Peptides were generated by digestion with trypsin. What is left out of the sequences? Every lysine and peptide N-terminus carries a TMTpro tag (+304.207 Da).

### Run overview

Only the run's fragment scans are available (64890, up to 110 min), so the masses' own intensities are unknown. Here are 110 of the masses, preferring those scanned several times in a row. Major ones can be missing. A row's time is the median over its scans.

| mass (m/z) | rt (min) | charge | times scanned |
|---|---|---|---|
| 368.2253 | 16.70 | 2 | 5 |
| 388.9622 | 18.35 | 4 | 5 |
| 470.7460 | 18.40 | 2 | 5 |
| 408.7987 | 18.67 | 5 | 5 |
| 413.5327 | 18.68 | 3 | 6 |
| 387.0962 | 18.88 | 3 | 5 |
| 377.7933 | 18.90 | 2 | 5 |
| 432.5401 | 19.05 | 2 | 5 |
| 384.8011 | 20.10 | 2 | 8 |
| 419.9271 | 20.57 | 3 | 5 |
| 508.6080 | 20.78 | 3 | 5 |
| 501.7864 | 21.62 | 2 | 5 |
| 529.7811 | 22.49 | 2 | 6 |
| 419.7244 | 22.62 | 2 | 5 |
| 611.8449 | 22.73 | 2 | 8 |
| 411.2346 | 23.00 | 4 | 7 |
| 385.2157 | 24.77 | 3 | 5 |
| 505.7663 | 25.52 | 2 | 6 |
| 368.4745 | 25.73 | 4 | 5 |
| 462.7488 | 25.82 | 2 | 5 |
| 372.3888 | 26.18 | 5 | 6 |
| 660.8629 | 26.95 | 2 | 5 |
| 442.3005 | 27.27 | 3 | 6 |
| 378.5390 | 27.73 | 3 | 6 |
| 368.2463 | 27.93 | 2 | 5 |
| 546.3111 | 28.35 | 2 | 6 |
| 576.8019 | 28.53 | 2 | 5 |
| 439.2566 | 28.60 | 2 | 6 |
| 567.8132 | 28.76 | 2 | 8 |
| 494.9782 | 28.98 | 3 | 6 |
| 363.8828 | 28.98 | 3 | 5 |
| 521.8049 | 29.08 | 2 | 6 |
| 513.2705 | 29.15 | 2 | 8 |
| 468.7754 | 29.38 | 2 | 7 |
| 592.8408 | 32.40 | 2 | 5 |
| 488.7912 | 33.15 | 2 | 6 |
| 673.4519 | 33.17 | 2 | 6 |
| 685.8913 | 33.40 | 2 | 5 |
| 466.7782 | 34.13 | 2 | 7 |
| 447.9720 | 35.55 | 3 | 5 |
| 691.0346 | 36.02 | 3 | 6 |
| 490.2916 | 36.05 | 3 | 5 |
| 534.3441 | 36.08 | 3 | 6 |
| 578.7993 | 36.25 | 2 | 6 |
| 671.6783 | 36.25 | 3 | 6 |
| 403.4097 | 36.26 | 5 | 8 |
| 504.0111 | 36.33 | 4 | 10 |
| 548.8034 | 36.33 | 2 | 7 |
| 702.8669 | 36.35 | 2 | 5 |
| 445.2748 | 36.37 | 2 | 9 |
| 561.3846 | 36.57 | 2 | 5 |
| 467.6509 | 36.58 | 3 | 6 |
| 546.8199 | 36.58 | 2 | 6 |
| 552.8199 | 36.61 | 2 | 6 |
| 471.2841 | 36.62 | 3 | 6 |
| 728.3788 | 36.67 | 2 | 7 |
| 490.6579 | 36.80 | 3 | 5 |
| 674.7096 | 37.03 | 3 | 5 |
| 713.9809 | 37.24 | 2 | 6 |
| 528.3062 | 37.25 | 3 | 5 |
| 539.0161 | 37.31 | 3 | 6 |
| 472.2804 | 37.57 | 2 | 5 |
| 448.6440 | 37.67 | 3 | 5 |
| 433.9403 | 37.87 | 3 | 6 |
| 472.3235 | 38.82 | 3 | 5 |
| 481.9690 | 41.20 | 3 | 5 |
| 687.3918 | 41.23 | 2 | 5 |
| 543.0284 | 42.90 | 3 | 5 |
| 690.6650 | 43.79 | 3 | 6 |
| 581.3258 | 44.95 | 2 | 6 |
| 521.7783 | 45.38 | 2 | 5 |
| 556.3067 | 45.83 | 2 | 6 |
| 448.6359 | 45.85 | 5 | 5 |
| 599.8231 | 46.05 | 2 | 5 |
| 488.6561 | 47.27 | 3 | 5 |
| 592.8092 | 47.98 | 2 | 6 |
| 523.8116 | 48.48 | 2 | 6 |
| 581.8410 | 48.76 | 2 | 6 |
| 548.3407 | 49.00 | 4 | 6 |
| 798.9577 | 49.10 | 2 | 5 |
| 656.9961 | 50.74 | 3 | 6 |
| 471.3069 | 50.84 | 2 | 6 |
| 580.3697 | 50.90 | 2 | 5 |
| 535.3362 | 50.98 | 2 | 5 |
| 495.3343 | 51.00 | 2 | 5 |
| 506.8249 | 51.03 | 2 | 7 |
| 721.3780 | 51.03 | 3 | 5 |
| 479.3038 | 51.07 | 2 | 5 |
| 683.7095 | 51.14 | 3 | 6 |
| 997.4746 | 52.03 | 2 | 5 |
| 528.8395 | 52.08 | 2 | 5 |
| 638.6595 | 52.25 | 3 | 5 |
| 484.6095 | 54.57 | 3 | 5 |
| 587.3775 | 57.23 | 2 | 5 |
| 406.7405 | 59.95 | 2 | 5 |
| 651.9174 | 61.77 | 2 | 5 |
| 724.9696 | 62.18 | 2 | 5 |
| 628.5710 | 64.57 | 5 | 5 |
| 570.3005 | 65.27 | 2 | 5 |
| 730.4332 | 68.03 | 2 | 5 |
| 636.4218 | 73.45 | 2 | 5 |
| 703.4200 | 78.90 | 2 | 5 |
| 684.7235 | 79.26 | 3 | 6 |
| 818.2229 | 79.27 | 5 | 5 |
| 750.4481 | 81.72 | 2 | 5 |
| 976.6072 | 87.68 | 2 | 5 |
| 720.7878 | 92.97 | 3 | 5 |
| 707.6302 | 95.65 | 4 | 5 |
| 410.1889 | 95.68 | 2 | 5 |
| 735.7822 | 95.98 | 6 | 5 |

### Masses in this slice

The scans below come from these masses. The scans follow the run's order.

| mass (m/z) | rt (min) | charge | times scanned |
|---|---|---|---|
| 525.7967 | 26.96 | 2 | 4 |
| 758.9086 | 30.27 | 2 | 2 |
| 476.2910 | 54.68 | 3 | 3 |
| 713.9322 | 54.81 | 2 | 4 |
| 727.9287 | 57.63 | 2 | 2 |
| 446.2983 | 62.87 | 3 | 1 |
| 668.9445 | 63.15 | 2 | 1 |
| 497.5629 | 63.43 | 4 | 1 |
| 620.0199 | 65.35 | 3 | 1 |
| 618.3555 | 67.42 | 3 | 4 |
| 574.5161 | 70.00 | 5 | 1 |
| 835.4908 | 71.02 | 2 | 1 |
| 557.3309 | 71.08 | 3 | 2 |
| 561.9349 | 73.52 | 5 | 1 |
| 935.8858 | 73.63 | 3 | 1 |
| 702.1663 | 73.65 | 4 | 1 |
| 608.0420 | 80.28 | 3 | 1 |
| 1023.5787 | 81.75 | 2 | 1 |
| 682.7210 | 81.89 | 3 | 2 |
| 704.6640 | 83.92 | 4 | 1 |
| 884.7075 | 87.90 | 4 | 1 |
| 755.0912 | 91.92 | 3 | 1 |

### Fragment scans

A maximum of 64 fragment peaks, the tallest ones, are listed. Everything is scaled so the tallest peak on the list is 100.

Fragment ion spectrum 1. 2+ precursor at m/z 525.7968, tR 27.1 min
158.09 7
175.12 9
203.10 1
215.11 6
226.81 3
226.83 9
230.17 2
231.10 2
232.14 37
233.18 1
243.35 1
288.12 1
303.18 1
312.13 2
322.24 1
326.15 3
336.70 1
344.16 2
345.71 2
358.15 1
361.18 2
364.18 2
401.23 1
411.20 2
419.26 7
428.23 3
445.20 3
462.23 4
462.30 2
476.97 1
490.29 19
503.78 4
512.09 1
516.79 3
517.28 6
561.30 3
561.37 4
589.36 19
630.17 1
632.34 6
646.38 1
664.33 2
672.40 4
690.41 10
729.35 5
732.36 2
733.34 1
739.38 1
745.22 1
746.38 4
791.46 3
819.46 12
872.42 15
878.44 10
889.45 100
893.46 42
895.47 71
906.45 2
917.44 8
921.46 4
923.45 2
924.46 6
Call: NAVTEGR (99%)
Peak identities:
y1-NH3 158.09
y1 175.12
y2-NH3 215.11
y2 232.14
TEG internal 288.12
y3-NH3 344.16
y3 361.18
b1 419.26
y4-NH3 445.20
y4 462.23
a2 462.30
b2 490.29
precursor-H2O++ 516.79
precursor-NH3++ 517.28
y5 561.30
a3 561.37
b3 589.36
y6 632.34
b4-H2O 672.40
b4 690.41
a5 791.46
b5 819.46

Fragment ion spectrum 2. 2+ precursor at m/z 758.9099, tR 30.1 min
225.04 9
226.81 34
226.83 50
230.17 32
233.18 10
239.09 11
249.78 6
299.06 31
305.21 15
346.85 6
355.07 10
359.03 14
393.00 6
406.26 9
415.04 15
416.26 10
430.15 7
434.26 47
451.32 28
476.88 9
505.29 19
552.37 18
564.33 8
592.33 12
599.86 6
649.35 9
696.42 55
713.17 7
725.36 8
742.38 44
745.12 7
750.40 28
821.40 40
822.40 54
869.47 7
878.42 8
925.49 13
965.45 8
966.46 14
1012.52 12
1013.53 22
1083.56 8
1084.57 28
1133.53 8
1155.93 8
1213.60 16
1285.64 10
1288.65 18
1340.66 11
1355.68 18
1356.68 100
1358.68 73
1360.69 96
Call: EASGGDGSTK (99%)
Peak identities:
tag ion 305.21
a1 406.26
b1 434.26
y1 451.32
b2 505.29
y2 552.37
a3 564.33
b3 592.33
b4 649.35
y4 696.42
b6 821.40
b7 878.42
y7 925.49
b8 965.45
y8 1012.52
y9 1083.56

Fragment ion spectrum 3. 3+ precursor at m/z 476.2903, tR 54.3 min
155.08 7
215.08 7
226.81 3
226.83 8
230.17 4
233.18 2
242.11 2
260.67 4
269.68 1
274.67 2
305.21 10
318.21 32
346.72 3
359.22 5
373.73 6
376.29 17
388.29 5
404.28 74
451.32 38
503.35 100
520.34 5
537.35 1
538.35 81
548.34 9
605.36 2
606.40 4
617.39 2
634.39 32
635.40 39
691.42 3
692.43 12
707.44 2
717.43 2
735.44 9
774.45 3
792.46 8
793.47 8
Call: VVMTGPSK (99%)
Peak identities:
GP internal 155.08
GPS internal 242.11
y2-H2O++ 260.67
y2++ 269.68
tag ion 305.21
y3++ 318.21
y4++ 346.72
a1 376.29
b1 404.28
y1 451.32
b2 503.35
y2-H2O 520.34
y2 538.35
a3 606.40
y3-H2O 617.39
b3 634.39
y3 635.40
y4 692.43
a4 707.44
b4-H2O 717.43
b4 735.44
b5-H2O 774.45
b5 792.46
y5 793.47

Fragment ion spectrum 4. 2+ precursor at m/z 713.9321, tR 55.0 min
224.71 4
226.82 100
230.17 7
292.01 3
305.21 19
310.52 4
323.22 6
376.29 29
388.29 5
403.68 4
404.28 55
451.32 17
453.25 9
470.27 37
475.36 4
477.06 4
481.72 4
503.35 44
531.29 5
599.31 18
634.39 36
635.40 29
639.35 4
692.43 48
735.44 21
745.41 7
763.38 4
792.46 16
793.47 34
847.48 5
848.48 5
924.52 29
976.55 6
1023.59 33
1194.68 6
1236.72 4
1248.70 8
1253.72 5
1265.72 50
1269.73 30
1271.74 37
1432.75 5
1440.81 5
Same neutral mass as scan 3, in a different charge state. Shared peaks include that scan's b2, b3, b4, b5, y1, y3, y4 and y5.
Call: VVMTGPSK (99%)
Peak identities:
tag ion 305.21
a1 376.29
b1 404.28
y1 451.32
a2 475.36
b2 503.35
b3 634.39
y3 635.40
y4 692.43
b4 735.44
b5 792.46
y5 793.47
y6 924.52
b7 976.55
y7 1023.59

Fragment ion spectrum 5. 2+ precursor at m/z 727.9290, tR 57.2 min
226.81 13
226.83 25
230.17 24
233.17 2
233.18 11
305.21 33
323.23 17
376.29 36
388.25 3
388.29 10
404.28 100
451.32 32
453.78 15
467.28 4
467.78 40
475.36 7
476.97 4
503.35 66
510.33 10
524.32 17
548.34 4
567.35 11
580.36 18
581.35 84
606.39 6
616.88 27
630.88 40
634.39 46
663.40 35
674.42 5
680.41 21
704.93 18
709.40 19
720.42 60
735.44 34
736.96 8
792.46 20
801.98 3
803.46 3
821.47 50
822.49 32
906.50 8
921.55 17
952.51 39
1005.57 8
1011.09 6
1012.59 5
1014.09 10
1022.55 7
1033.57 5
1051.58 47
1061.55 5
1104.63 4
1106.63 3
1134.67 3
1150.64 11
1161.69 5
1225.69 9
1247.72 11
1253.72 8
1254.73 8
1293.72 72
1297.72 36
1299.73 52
Relative to scan 4, the neutral mass is about 27.99 Da heavier. Recurring here: that scan's b1, b2, b3, b4, b5 and y1. Shifted by that mass: that scan's y3 to 663.40, y4 to 720.42, y5 to 821.47, y6 to 952.51, y7 to 1051.58.
Call: VVMTGPS[Formyl]K (90%)
Peak identities:
tag ion 305.21
a1 376.29
b1 404.28
y1 451.32
a2 475.36
b2 503.35
y2-H2O 548.34
a3 606.39
b3 634.39
y3 663.40
y4 720.42
b4 735.44
b5 792.46
y5-H2O 803.46
y5 821.47
y6 952.51
y7-H2O 1033.57
y7 1051.58

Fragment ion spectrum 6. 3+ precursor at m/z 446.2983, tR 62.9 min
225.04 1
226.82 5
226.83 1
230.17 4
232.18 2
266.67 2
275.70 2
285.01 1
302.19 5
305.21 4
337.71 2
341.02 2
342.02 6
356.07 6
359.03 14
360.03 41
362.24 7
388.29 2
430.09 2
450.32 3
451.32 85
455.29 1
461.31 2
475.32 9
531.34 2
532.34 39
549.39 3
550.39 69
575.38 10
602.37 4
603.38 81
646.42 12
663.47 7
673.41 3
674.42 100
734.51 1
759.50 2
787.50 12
Call: GIGAAIVK (95%)
Peak identities:
y2++ 275.70
tag ion 305.21
b1 362.24
y1 451.32
b2 475.32
b3 532.34
y2 550.39
a4 575.38
b4 603.38
a5 646.42
y3 663.47
b5 674.42
y4 734.51
a6 759.50
b6 787.50

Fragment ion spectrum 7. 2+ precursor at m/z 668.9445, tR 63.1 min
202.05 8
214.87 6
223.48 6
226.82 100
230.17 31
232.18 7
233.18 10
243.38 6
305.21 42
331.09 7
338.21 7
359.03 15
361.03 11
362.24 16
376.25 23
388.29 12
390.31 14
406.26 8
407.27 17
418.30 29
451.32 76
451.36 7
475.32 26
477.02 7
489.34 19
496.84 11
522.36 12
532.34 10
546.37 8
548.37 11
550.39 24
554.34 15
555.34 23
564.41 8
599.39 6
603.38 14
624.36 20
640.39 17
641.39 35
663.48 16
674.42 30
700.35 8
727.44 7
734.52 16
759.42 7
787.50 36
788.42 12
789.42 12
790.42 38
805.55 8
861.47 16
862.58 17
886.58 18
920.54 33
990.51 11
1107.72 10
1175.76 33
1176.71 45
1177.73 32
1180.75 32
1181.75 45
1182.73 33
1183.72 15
Same neutral mass as scan 6, in a different charge state and at about the same time. Recurring here: that scan's b3, b4, b5, b6, y1, y2, y3 and y4.
Call: GIGAAIVK (95%)
Peak identities:
tag ion 305.21
b1 362.24
y1 451.32
b2 475.32
b3 532.34
y2 550.39
b4 603.38
y3 663.48
b5 674.42
y4 734.52
b6 787.50
y5 805.55
y6 862.58
b7 886.58

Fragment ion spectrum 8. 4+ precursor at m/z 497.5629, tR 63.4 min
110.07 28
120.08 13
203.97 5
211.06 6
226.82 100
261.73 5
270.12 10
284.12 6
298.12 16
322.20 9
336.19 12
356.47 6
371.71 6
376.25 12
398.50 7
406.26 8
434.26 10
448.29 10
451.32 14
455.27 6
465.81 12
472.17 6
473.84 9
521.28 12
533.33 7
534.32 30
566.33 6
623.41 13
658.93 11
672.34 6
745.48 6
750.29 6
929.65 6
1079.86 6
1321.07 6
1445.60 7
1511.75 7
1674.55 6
Call: TQHAALDILIKR (90%)
Peak identities:
H immonium 110.07
b3++ 336.19
b4++ 371.71
b1 406.26
y5++ 473.84
b7++ 521.28
b2 534.32
y8++ 623.41
y9++ 658.93
y5-NH3 929.65

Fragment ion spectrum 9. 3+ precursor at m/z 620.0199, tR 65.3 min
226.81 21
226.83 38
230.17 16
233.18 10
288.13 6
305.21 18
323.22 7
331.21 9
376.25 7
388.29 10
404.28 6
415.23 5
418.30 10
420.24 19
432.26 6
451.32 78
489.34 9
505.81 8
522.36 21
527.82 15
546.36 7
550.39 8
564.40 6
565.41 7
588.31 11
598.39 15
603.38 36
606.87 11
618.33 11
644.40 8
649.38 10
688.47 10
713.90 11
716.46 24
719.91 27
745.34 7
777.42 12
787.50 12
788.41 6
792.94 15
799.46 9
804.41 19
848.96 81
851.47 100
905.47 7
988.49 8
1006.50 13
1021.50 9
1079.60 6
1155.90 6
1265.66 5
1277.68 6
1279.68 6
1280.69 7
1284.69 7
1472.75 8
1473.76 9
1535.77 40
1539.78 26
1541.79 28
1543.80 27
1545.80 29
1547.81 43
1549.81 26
Call: DKTTWWTGVR (99%)
Peak identities:
tag ion 305.21
y3 331.21
y4-NH3 415.23
b1 420.24
y4 432.26
b4++ 527.82
y5 618.33
b6++ 713.90
y9++ 719.91
b8++ 792.94
y6 804.41
y7 905.47
y8-H2O 988.49
y8 1006.50

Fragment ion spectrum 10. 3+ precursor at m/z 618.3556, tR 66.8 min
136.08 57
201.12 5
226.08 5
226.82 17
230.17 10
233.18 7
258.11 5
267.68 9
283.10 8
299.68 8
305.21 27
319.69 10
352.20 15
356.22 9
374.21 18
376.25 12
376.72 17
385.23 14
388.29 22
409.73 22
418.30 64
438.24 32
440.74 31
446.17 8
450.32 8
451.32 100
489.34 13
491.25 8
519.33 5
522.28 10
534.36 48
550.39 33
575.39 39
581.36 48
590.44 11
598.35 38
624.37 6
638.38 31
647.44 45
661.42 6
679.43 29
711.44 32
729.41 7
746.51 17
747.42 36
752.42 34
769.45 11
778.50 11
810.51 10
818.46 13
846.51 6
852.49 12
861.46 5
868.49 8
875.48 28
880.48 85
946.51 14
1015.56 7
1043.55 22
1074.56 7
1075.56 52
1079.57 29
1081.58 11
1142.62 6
Call: LYGNQYVIM[Oxidation]K (99%)
Peak identities:
Y immonium 136.08
y2-CH4SO++ 267.68
y2++ 299.68
tag ion 305.21
y3++ 356.22
b1 418.30
y1 451.32
y2-CH4SO 534.36
b2 581.36
y2 598.35
b3 638.38
y3-CH4SO 647.44
y3 711.44
y4-CH4SO 746.51
b4 752.42
y4 810.51
a5 852.49
b5 880.48
a6 1015.56
b6 1043.55
b7 1142.62
Probable co-eluting peptide: ALEEAGAEVEVK, charge 3, m/z 618.36; its peaks: b2 489.34, y2 550.39, y3 679.43, b4 747.42, y4 778.50, b5 818.46, b6 875.48, b7 946.51, b8 1075.56

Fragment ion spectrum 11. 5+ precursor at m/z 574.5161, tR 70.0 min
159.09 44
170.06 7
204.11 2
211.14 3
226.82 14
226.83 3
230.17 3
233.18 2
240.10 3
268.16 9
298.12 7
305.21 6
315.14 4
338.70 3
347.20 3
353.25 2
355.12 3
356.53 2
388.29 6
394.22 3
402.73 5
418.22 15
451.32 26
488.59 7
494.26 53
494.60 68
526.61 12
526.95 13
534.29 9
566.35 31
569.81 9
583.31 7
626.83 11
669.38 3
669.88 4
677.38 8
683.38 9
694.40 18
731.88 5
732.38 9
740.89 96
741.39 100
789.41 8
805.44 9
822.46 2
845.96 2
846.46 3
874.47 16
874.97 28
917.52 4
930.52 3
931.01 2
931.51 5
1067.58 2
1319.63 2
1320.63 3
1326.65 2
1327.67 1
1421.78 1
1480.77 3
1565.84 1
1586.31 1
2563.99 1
Call: FRGHQHANLDPLGLWQQDK (99%)
Peak identities:
W immonium 159.09
PL internal 211.14
PLG internal 268.16
tag ion 305.21
WQ internal 315.14
y3-H2O++ 338.70
b6+++ 356.53
y4-H2O++ 402.73
b8+++ 418.22
y1 451.32
b10+++ 494.26
b10+++ M+1 494.60
b11+++ 526.61
b11+++ M+1 526.95
b6++ 534.29
y2 566.35
b7++ 569.81
b13+++ 583.31
b8++ 626.83
y3-NH3 677.38
b9++ 683.38
y3 694.40
b10-H2O++ 731.88
b10-NH3++ 732.38
b10++ 740.89
b10++ M+1 741.39
b11++ 789.41
y4-NH3 805.44
y4 822.46
b12++ 845.96
b12++ M+1 846.46
b13++ 874.47
b13++ M+1 874.97
b5 930.52
b14++ 931.01
b14++ M+1 931.51
b6 1067.58
b10 1480.77

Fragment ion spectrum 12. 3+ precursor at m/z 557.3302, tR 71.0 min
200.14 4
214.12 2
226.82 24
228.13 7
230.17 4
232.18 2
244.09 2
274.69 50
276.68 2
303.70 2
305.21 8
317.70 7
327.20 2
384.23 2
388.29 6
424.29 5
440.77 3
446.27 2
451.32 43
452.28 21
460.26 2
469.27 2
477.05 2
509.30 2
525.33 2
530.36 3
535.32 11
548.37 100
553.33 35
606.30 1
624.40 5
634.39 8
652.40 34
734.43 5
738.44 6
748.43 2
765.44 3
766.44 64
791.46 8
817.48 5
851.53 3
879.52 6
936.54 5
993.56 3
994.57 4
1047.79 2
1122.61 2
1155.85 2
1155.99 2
Call: FTVNLGGEPK (99%)
Peak identities:
NL-CO internal 200.14
VN internal 214.12
NL internal 228.13
GGE internal 244.09
y2++ 274.69
tag ion 305.21
VNL internal 327.20
VNLG internal 384.23
a1 424.29
y1 451.32
b1 452.28
a2 525.33
y2-H2O 530.36
b2-H2O 535.32
y2 548.37
b2 553.33
a3 624.40
b3-H2O 634.39
b3 652.40
y4 734.43
a4 738.44
b4-H2O 748.43
b4 766.44
y5 791.46
a5 851.53
b5 879.52
b6 936.54
b7 993.56
b7 M+1 994.57
b8 1122.61

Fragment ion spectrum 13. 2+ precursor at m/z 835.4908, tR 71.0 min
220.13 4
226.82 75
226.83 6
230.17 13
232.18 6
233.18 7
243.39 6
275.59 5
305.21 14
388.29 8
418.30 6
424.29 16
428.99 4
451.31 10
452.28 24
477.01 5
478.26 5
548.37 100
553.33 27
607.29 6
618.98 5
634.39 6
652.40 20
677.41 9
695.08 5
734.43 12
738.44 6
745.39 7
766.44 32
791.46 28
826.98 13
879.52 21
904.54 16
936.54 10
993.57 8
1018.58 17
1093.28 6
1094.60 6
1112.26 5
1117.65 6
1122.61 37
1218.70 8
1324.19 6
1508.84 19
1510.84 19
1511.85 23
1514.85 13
The same neutral mass as scan 12, at another charge and at about the same time. Recurring here: that scan's b5, b6, b7, b8, y1, y2, y4 and y5.
Call: FTVNLGGEPK (99%)
Peak identities:
tag ion 305.21
a1 424.29
y1 451.31
b1 452.28
y2 548.37
b2 553.33
b3-H2O 634.39
b3 652.40
y3 677.41
y4 734.43
a4 738.44
b4 766.44
y5 791.46
precursor-NH3++ 826.98
b5 879.52
y6 904.54
b6 936.54
b7 993.57
y7 1018.58
y8 1117.65
b8 1122.61
y9 1218.70

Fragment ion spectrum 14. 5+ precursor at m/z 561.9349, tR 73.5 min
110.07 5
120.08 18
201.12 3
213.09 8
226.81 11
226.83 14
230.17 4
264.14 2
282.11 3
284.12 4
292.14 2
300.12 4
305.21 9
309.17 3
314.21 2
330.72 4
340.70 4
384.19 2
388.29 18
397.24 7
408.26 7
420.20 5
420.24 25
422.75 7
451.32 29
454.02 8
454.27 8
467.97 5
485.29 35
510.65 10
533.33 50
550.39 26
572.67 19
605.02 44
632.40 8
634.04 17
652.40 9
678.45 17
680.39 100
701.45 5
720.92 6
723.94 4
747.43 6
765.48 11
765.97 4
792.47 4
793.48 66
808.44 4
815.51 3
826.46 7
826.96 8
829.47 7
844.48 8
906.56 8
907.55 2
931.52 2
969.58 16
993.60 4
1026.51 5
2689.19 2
Call: DIFLLSPDAGAKPGHQVK (99%)
Peak identities:
H immonium 110.07
F immonium 120.08
LS internal 201.12
PD internal 213.09
SPD-H2O internal 282.11
PDA internal 284.12
PGH internal 292.14
SPD internal 300.12
tag ion 305.21
LLS internal 314.21
y4++ 408.26
PGHQ internal 420.20
b1 420.24
y1 451.32
y7+++ 467.97
y6++ 485.29
y9+++ 510.65
b2 533.33
y2 550.39
y11+++ 572.67
y12+++ 605.02
AGAK internal 632.40
y13+++ 634.04
a3 652.40
y3 678.45
b3 680.39
y7++ 701.45
y9++ 765.48
y10-NH3++ 792.47
b4 793.48
y4 815.51
PDAGAK internal 844.48
b5 906.56
y6 969.58
b6 993.60

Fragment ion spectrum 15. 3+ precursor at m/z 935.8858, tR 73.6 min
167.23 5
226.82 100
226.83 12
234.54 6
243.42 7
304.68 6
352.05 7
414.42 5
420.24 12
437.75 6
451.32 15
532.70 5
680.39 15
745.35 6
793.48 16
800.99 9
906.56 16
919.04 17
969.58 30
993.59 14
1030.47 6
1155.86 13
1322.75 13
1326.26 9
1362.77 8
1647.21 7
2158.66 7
Same neutral mass as scan 14, at another charge and at about the same time. The peaks in common include that scan's b1, b3, b4, b5, b6, y1 and y6.
Call: DIFLLSPDAGAKPGHQVK (90%)
Peak identities:
b1 420.24
y1 451.32
b3 680.39
b4 793.48
y10++ 800.99
b5 906.56
b12++ 919.04
y6 969.58
b6 993.59

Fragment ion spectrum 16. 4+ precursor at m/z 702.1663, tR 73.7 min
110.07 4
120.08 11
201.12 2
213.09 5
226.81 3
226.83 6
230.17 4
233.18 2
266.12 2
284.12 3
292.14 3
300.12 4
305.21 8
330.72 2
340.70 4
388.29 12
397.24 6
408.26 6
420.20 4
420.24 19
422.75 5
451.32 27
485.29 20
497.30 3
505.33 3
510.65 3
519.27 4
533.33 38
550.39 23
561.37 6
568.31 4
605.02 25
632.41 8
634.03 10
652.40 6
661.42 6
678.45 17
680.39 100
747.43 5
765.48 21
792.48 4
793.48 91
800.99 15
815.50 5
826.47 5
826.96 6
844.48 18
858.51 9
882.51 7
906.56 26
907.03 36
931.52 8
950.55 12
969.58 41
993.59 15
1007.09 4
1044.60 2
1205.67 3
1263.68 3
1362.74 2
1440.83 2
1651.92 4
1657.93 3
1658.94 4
Same neutral mass as scan 15, at another charge and at about the same time. Recurring here: that scan's b1, b3, b4, b5, b6, y1, y6 and y10++.
Call: DIFLLSPDAGAKPGHQVK (99%)
Peak identities:
H immonium 110.07
F immonium 120.08
LS internal 201.12
PD internal 213.09
HQ internal 266.12
PDA internal 284.12
PGH internal 292.14
SPD internal 300.12
tag ion 305.21
y4++ 408.26
PGHQ internal 420.20
b1 420.24
y1 451.32
y6++ 485.29
a2 505.33
y9+++ 510.65
PGHQV internal 519.27
b2 533.33
y2 550.39
GAK internal 561.37
y12+++ 605.02
AGAK internal 632.41
y13+++ 634.03
a3 652.40
y3-NH3 661.42
y3 678.45
b3 680.39
y9++ 765.48
y10-NH3++ 792.48
b4 793.48
y10++ 800.99
y4 815.50
PDAGAK internal 844.48
y11++ 858.51
b5 906.56
y12++ 907.03
y13++ 950.55
y6 969.58
b6 993.59
y14++ 1007.09
b8 1205.67

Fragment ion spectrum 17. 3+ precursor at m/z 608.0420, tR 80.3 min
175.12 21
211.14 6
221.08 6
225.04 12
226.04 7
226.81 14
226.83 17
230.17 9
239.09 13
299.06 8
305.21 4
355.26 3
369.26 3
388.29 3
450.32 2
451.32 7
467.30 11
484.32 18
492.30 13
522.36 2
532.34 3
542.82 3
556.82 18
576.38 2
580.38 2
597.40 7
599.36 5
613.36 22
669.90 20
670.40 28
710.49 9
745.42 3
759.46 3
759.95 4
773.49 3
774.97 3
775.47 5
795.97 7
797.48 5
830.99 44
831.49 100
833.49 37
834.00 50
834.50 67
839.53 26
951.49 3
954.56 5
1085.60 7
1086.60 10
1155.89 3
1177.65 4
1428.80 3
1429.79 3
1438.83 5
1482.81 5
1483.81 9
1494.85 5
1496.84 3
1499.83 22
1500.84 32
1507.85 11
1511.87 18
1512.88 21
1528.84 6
Call: KMDELLPLVR (99%)
Peak identities:
y1 175.12
tag ion 305.21
b1++ 369.26
y4-NH3 467.30
y4 484.32
b3++ 492.30
b4++ 556.82
y5-NH3 580.38
y5 597.40
b5++ 613.36
b6++ 669.90
b6++ M+1 670.40
y6 710.49
b8++ 774.97
b8++ M+1 775.47
y7 839.53
y8 954.56
y9 1085.60

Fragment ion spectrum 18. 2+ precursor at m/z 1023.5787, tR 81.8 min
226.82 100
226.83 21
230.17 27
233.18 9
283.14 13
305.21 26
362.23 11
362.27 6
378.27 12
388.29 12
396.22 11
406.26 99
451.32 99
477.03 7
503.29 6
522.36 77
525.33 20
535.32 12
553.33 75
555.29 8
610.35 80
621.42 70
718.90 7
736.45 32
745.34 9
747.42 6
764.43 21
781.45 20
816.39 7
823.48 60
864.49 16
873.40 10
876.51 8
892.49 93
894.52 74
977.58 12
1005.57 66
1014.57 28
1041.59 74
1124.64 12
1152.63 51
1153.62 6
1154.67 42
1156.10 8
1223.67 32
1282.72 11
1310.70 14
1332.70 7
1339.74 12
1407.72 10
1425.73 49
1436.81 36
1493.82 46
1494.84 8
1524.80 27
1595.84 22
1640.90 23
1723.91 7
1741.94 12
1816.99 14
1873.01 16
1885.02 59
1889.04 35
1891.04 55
Call: TFGPGQLFASDVAK (99%)
Peak identities:
PGQ internal 283.14
tag ion 305.21
a1 378.27
PGQL internal 396.22
b1 406.26
y1 451.32
y2 522.36
a2 525.33
b2-H2O 535.32
b2 553.33
b3 610.35
y3 621.42
y11++ 718.90
y4 736.45
y12++ 747.42
b5 764.43
y5 823.48
a6 864.49
y6-H2O 876.51
b6 892.49
y6 894.52
b7 1005.57
precursor-H2O++ 1014.57
y7 1041.59
a8 1124.64
b8 1152.63
y8 1154.67
b9 1223.67
b10 1310.70
b11-H2O 1407.72
b11 1425.73
y11 1436.81
y12 1493.82
b12 1524.80
b13 1595.84
y13 1640.90

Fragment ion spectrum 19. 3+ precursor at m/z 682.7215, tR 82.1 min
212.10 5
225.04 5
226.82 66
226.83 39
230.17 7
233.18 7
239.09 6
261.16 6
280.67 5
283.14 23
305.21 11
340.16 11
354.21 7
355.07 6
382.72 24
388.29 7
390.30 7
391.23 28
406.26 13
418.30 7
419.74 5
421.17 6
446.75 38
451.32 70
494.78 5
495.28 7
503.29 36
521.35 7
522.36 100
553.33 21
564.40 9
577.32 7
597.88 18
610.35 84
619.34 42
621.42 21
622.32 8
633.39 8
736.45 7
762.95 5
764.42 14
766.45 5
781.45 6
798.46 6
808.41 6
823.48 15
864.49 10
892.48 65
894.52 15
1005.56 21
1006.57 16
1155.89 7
The same neutral mass as scan 18, in a different charge state and at about the same time. Shared peaks include that scan's b5, b6, y1, y2, y3, y4, y5 and y6.
Call: TFGPGQLFASDVAK (99%)
Peak identities:
GPG internal 212.10
LF internal 261.16
PGQ internal 283.14
tag ion 305.21
GPGQ internal 340.16
b1 406.26
FASD internal 421.17
y1 451.32
y2 522.36
b2 553.33
b3 610.35
y3 621.42
y4 736.45
b5 764.42
y5 823.48
a6 864.49
b6 892.48
y6 894.52

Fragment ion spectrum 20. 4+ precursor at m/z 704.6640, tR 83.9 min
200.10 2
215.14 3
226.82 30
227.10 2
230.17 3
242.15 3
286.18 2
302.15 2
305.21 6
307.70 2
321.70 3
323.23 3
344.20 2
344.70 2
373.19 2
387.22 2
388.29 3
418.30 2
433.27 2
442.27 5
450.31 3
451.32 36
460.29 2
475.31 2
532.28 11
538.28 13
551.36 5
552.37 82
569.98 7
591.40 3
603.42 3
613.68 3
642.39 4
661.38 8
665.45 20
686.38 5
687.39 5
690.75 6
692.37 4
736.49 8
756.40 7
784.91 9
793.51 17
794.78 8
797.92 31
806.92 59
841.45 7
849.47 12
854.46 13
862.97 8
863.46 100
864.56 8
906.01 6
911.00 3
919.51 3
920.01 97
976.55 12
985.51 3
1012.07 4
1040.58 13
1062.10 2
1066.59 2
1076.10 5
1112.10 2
Call: HSIMPDRIEAGTLLIAGAITK (99%)
Peak identities:
AGA internal 200.10
TL internal 215.14
IAG internal 242.15
AIT internal 286.18
tag ion 305.21
b3++ 321.70
b4++ 387.22
b1 442.27
y1 451.32
b12+++ 538.28
y2 552.37
b14+++ 613.68
b3 642.39
y3 665.45
b9++ 692.37
y4 736.49
b11++ 756.40
y5 793.51
b12-H2O++ 797.92
b12++ 806.92
b13-H2O++ 854.46
b13++ 863.46
b14-H2O++ 911.00
b14++ 920.01
b15++ 976.55
b6 985.51
b16++ 1012.07
b17++ 1040.58
b18++ 1076.10

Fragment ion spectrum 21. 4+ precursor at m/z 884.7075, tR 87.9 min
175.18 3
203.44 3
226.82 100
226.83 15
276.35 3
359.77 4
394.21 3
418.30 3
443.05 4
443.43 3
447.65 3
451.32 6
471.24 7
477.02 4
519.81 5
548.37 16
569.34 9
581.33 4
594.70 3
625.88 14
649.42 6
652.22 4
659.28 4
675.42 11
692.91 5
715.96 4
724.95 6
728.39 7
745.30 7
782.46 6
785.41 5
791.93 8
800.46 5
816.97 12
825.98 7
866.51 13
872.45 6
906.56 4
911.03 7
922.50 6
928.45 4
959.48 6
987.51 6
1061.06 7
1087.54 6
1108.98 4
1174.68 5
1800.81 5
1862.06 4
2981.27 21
Call: EFFGSSQLSQFMDQTNPLSEITHKR (90%)
Peak identities:
b2 581.33
y9++ 692.91
b3 728.39
b4 785.41
y11++ 800.46
b5 872.45
b6 959.48
y14++ 987.51
y15++ 1061.06
b7 1087.54
y7 1174.68

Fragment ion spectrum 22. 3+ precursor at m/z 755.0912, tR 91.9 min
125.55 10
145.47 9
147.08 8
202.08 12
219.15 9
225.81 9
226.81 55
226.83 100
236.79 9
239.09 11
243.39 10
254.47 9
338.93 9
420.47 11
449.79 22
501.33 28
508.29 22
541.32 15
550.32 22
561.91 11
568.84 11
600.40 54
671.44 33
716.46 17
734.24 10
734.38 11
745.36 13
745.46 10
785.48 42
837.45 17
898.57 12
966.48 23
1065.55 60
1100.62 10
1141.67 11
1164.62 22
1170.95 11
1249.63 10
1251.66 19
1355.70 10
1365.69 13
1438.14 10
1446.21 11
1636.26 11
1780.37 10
Call: PVVANLNSVVEESLGLYR (99%)
Peak identities:
NS internal 202.08
b2 501.33
y4 508.29
b3 600.40
b4 671.44
b5 785.48
y7 837.45
b6 898.57
y8 966.48
y9 1065.55
y10 1164.62
y11 1251.66
y12 1365.69

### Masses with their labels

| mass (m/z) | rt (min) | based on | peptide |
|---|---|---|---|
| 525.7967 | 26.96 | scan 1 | NAVTEGR |
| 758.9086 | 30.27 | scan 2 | EASGGDGSTK |
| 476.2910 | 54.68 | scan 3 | VVMTGPSK |
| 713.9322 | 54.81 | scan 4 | VVMTGPSK |
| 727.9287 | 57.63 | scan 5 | VVMTGPS[Formyl]K |
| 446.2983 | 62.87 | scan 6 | GIGAAIVK |
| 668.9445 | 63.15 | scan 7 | GIGAAIVK |
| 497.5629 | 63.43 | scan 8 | TQHAALDILIKR |
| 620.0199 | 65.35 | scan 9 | DKTTWWTGVR |
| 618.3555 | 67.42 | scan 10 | LYGNQYVIM[Oxidation]K |
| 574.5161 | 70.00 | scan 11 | FRGHQHANLDPLGLWQQDK |
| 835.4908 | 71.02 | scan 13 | FTVNLGGEPK |
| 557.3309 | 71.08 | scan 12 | FTVNLGGEPK |
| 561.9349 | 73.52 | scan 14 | DIFLLSPDAGAKPGHQVK |
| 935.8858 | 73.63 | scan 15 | DIFLLSPDAGAKPGHQVK |
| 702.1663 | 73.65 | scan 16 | DIFLLSPDAGAKPGHQVK |
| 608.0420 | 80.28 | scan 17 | KMDELLPLVR |
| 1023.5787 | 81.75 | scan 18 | TFGPGQLFASDVAK |
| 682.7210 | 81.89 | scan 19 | TFGPGQLFASDVAK |
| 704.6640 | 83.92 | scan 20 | HSIMPDRIEAGTLLIAGAITK |
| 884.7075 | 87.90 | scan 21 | EFFGSSQLSQFMDQTNPLSEITHKR |
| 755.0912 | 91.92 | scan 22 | PVVANLNSVVEESLGLYR |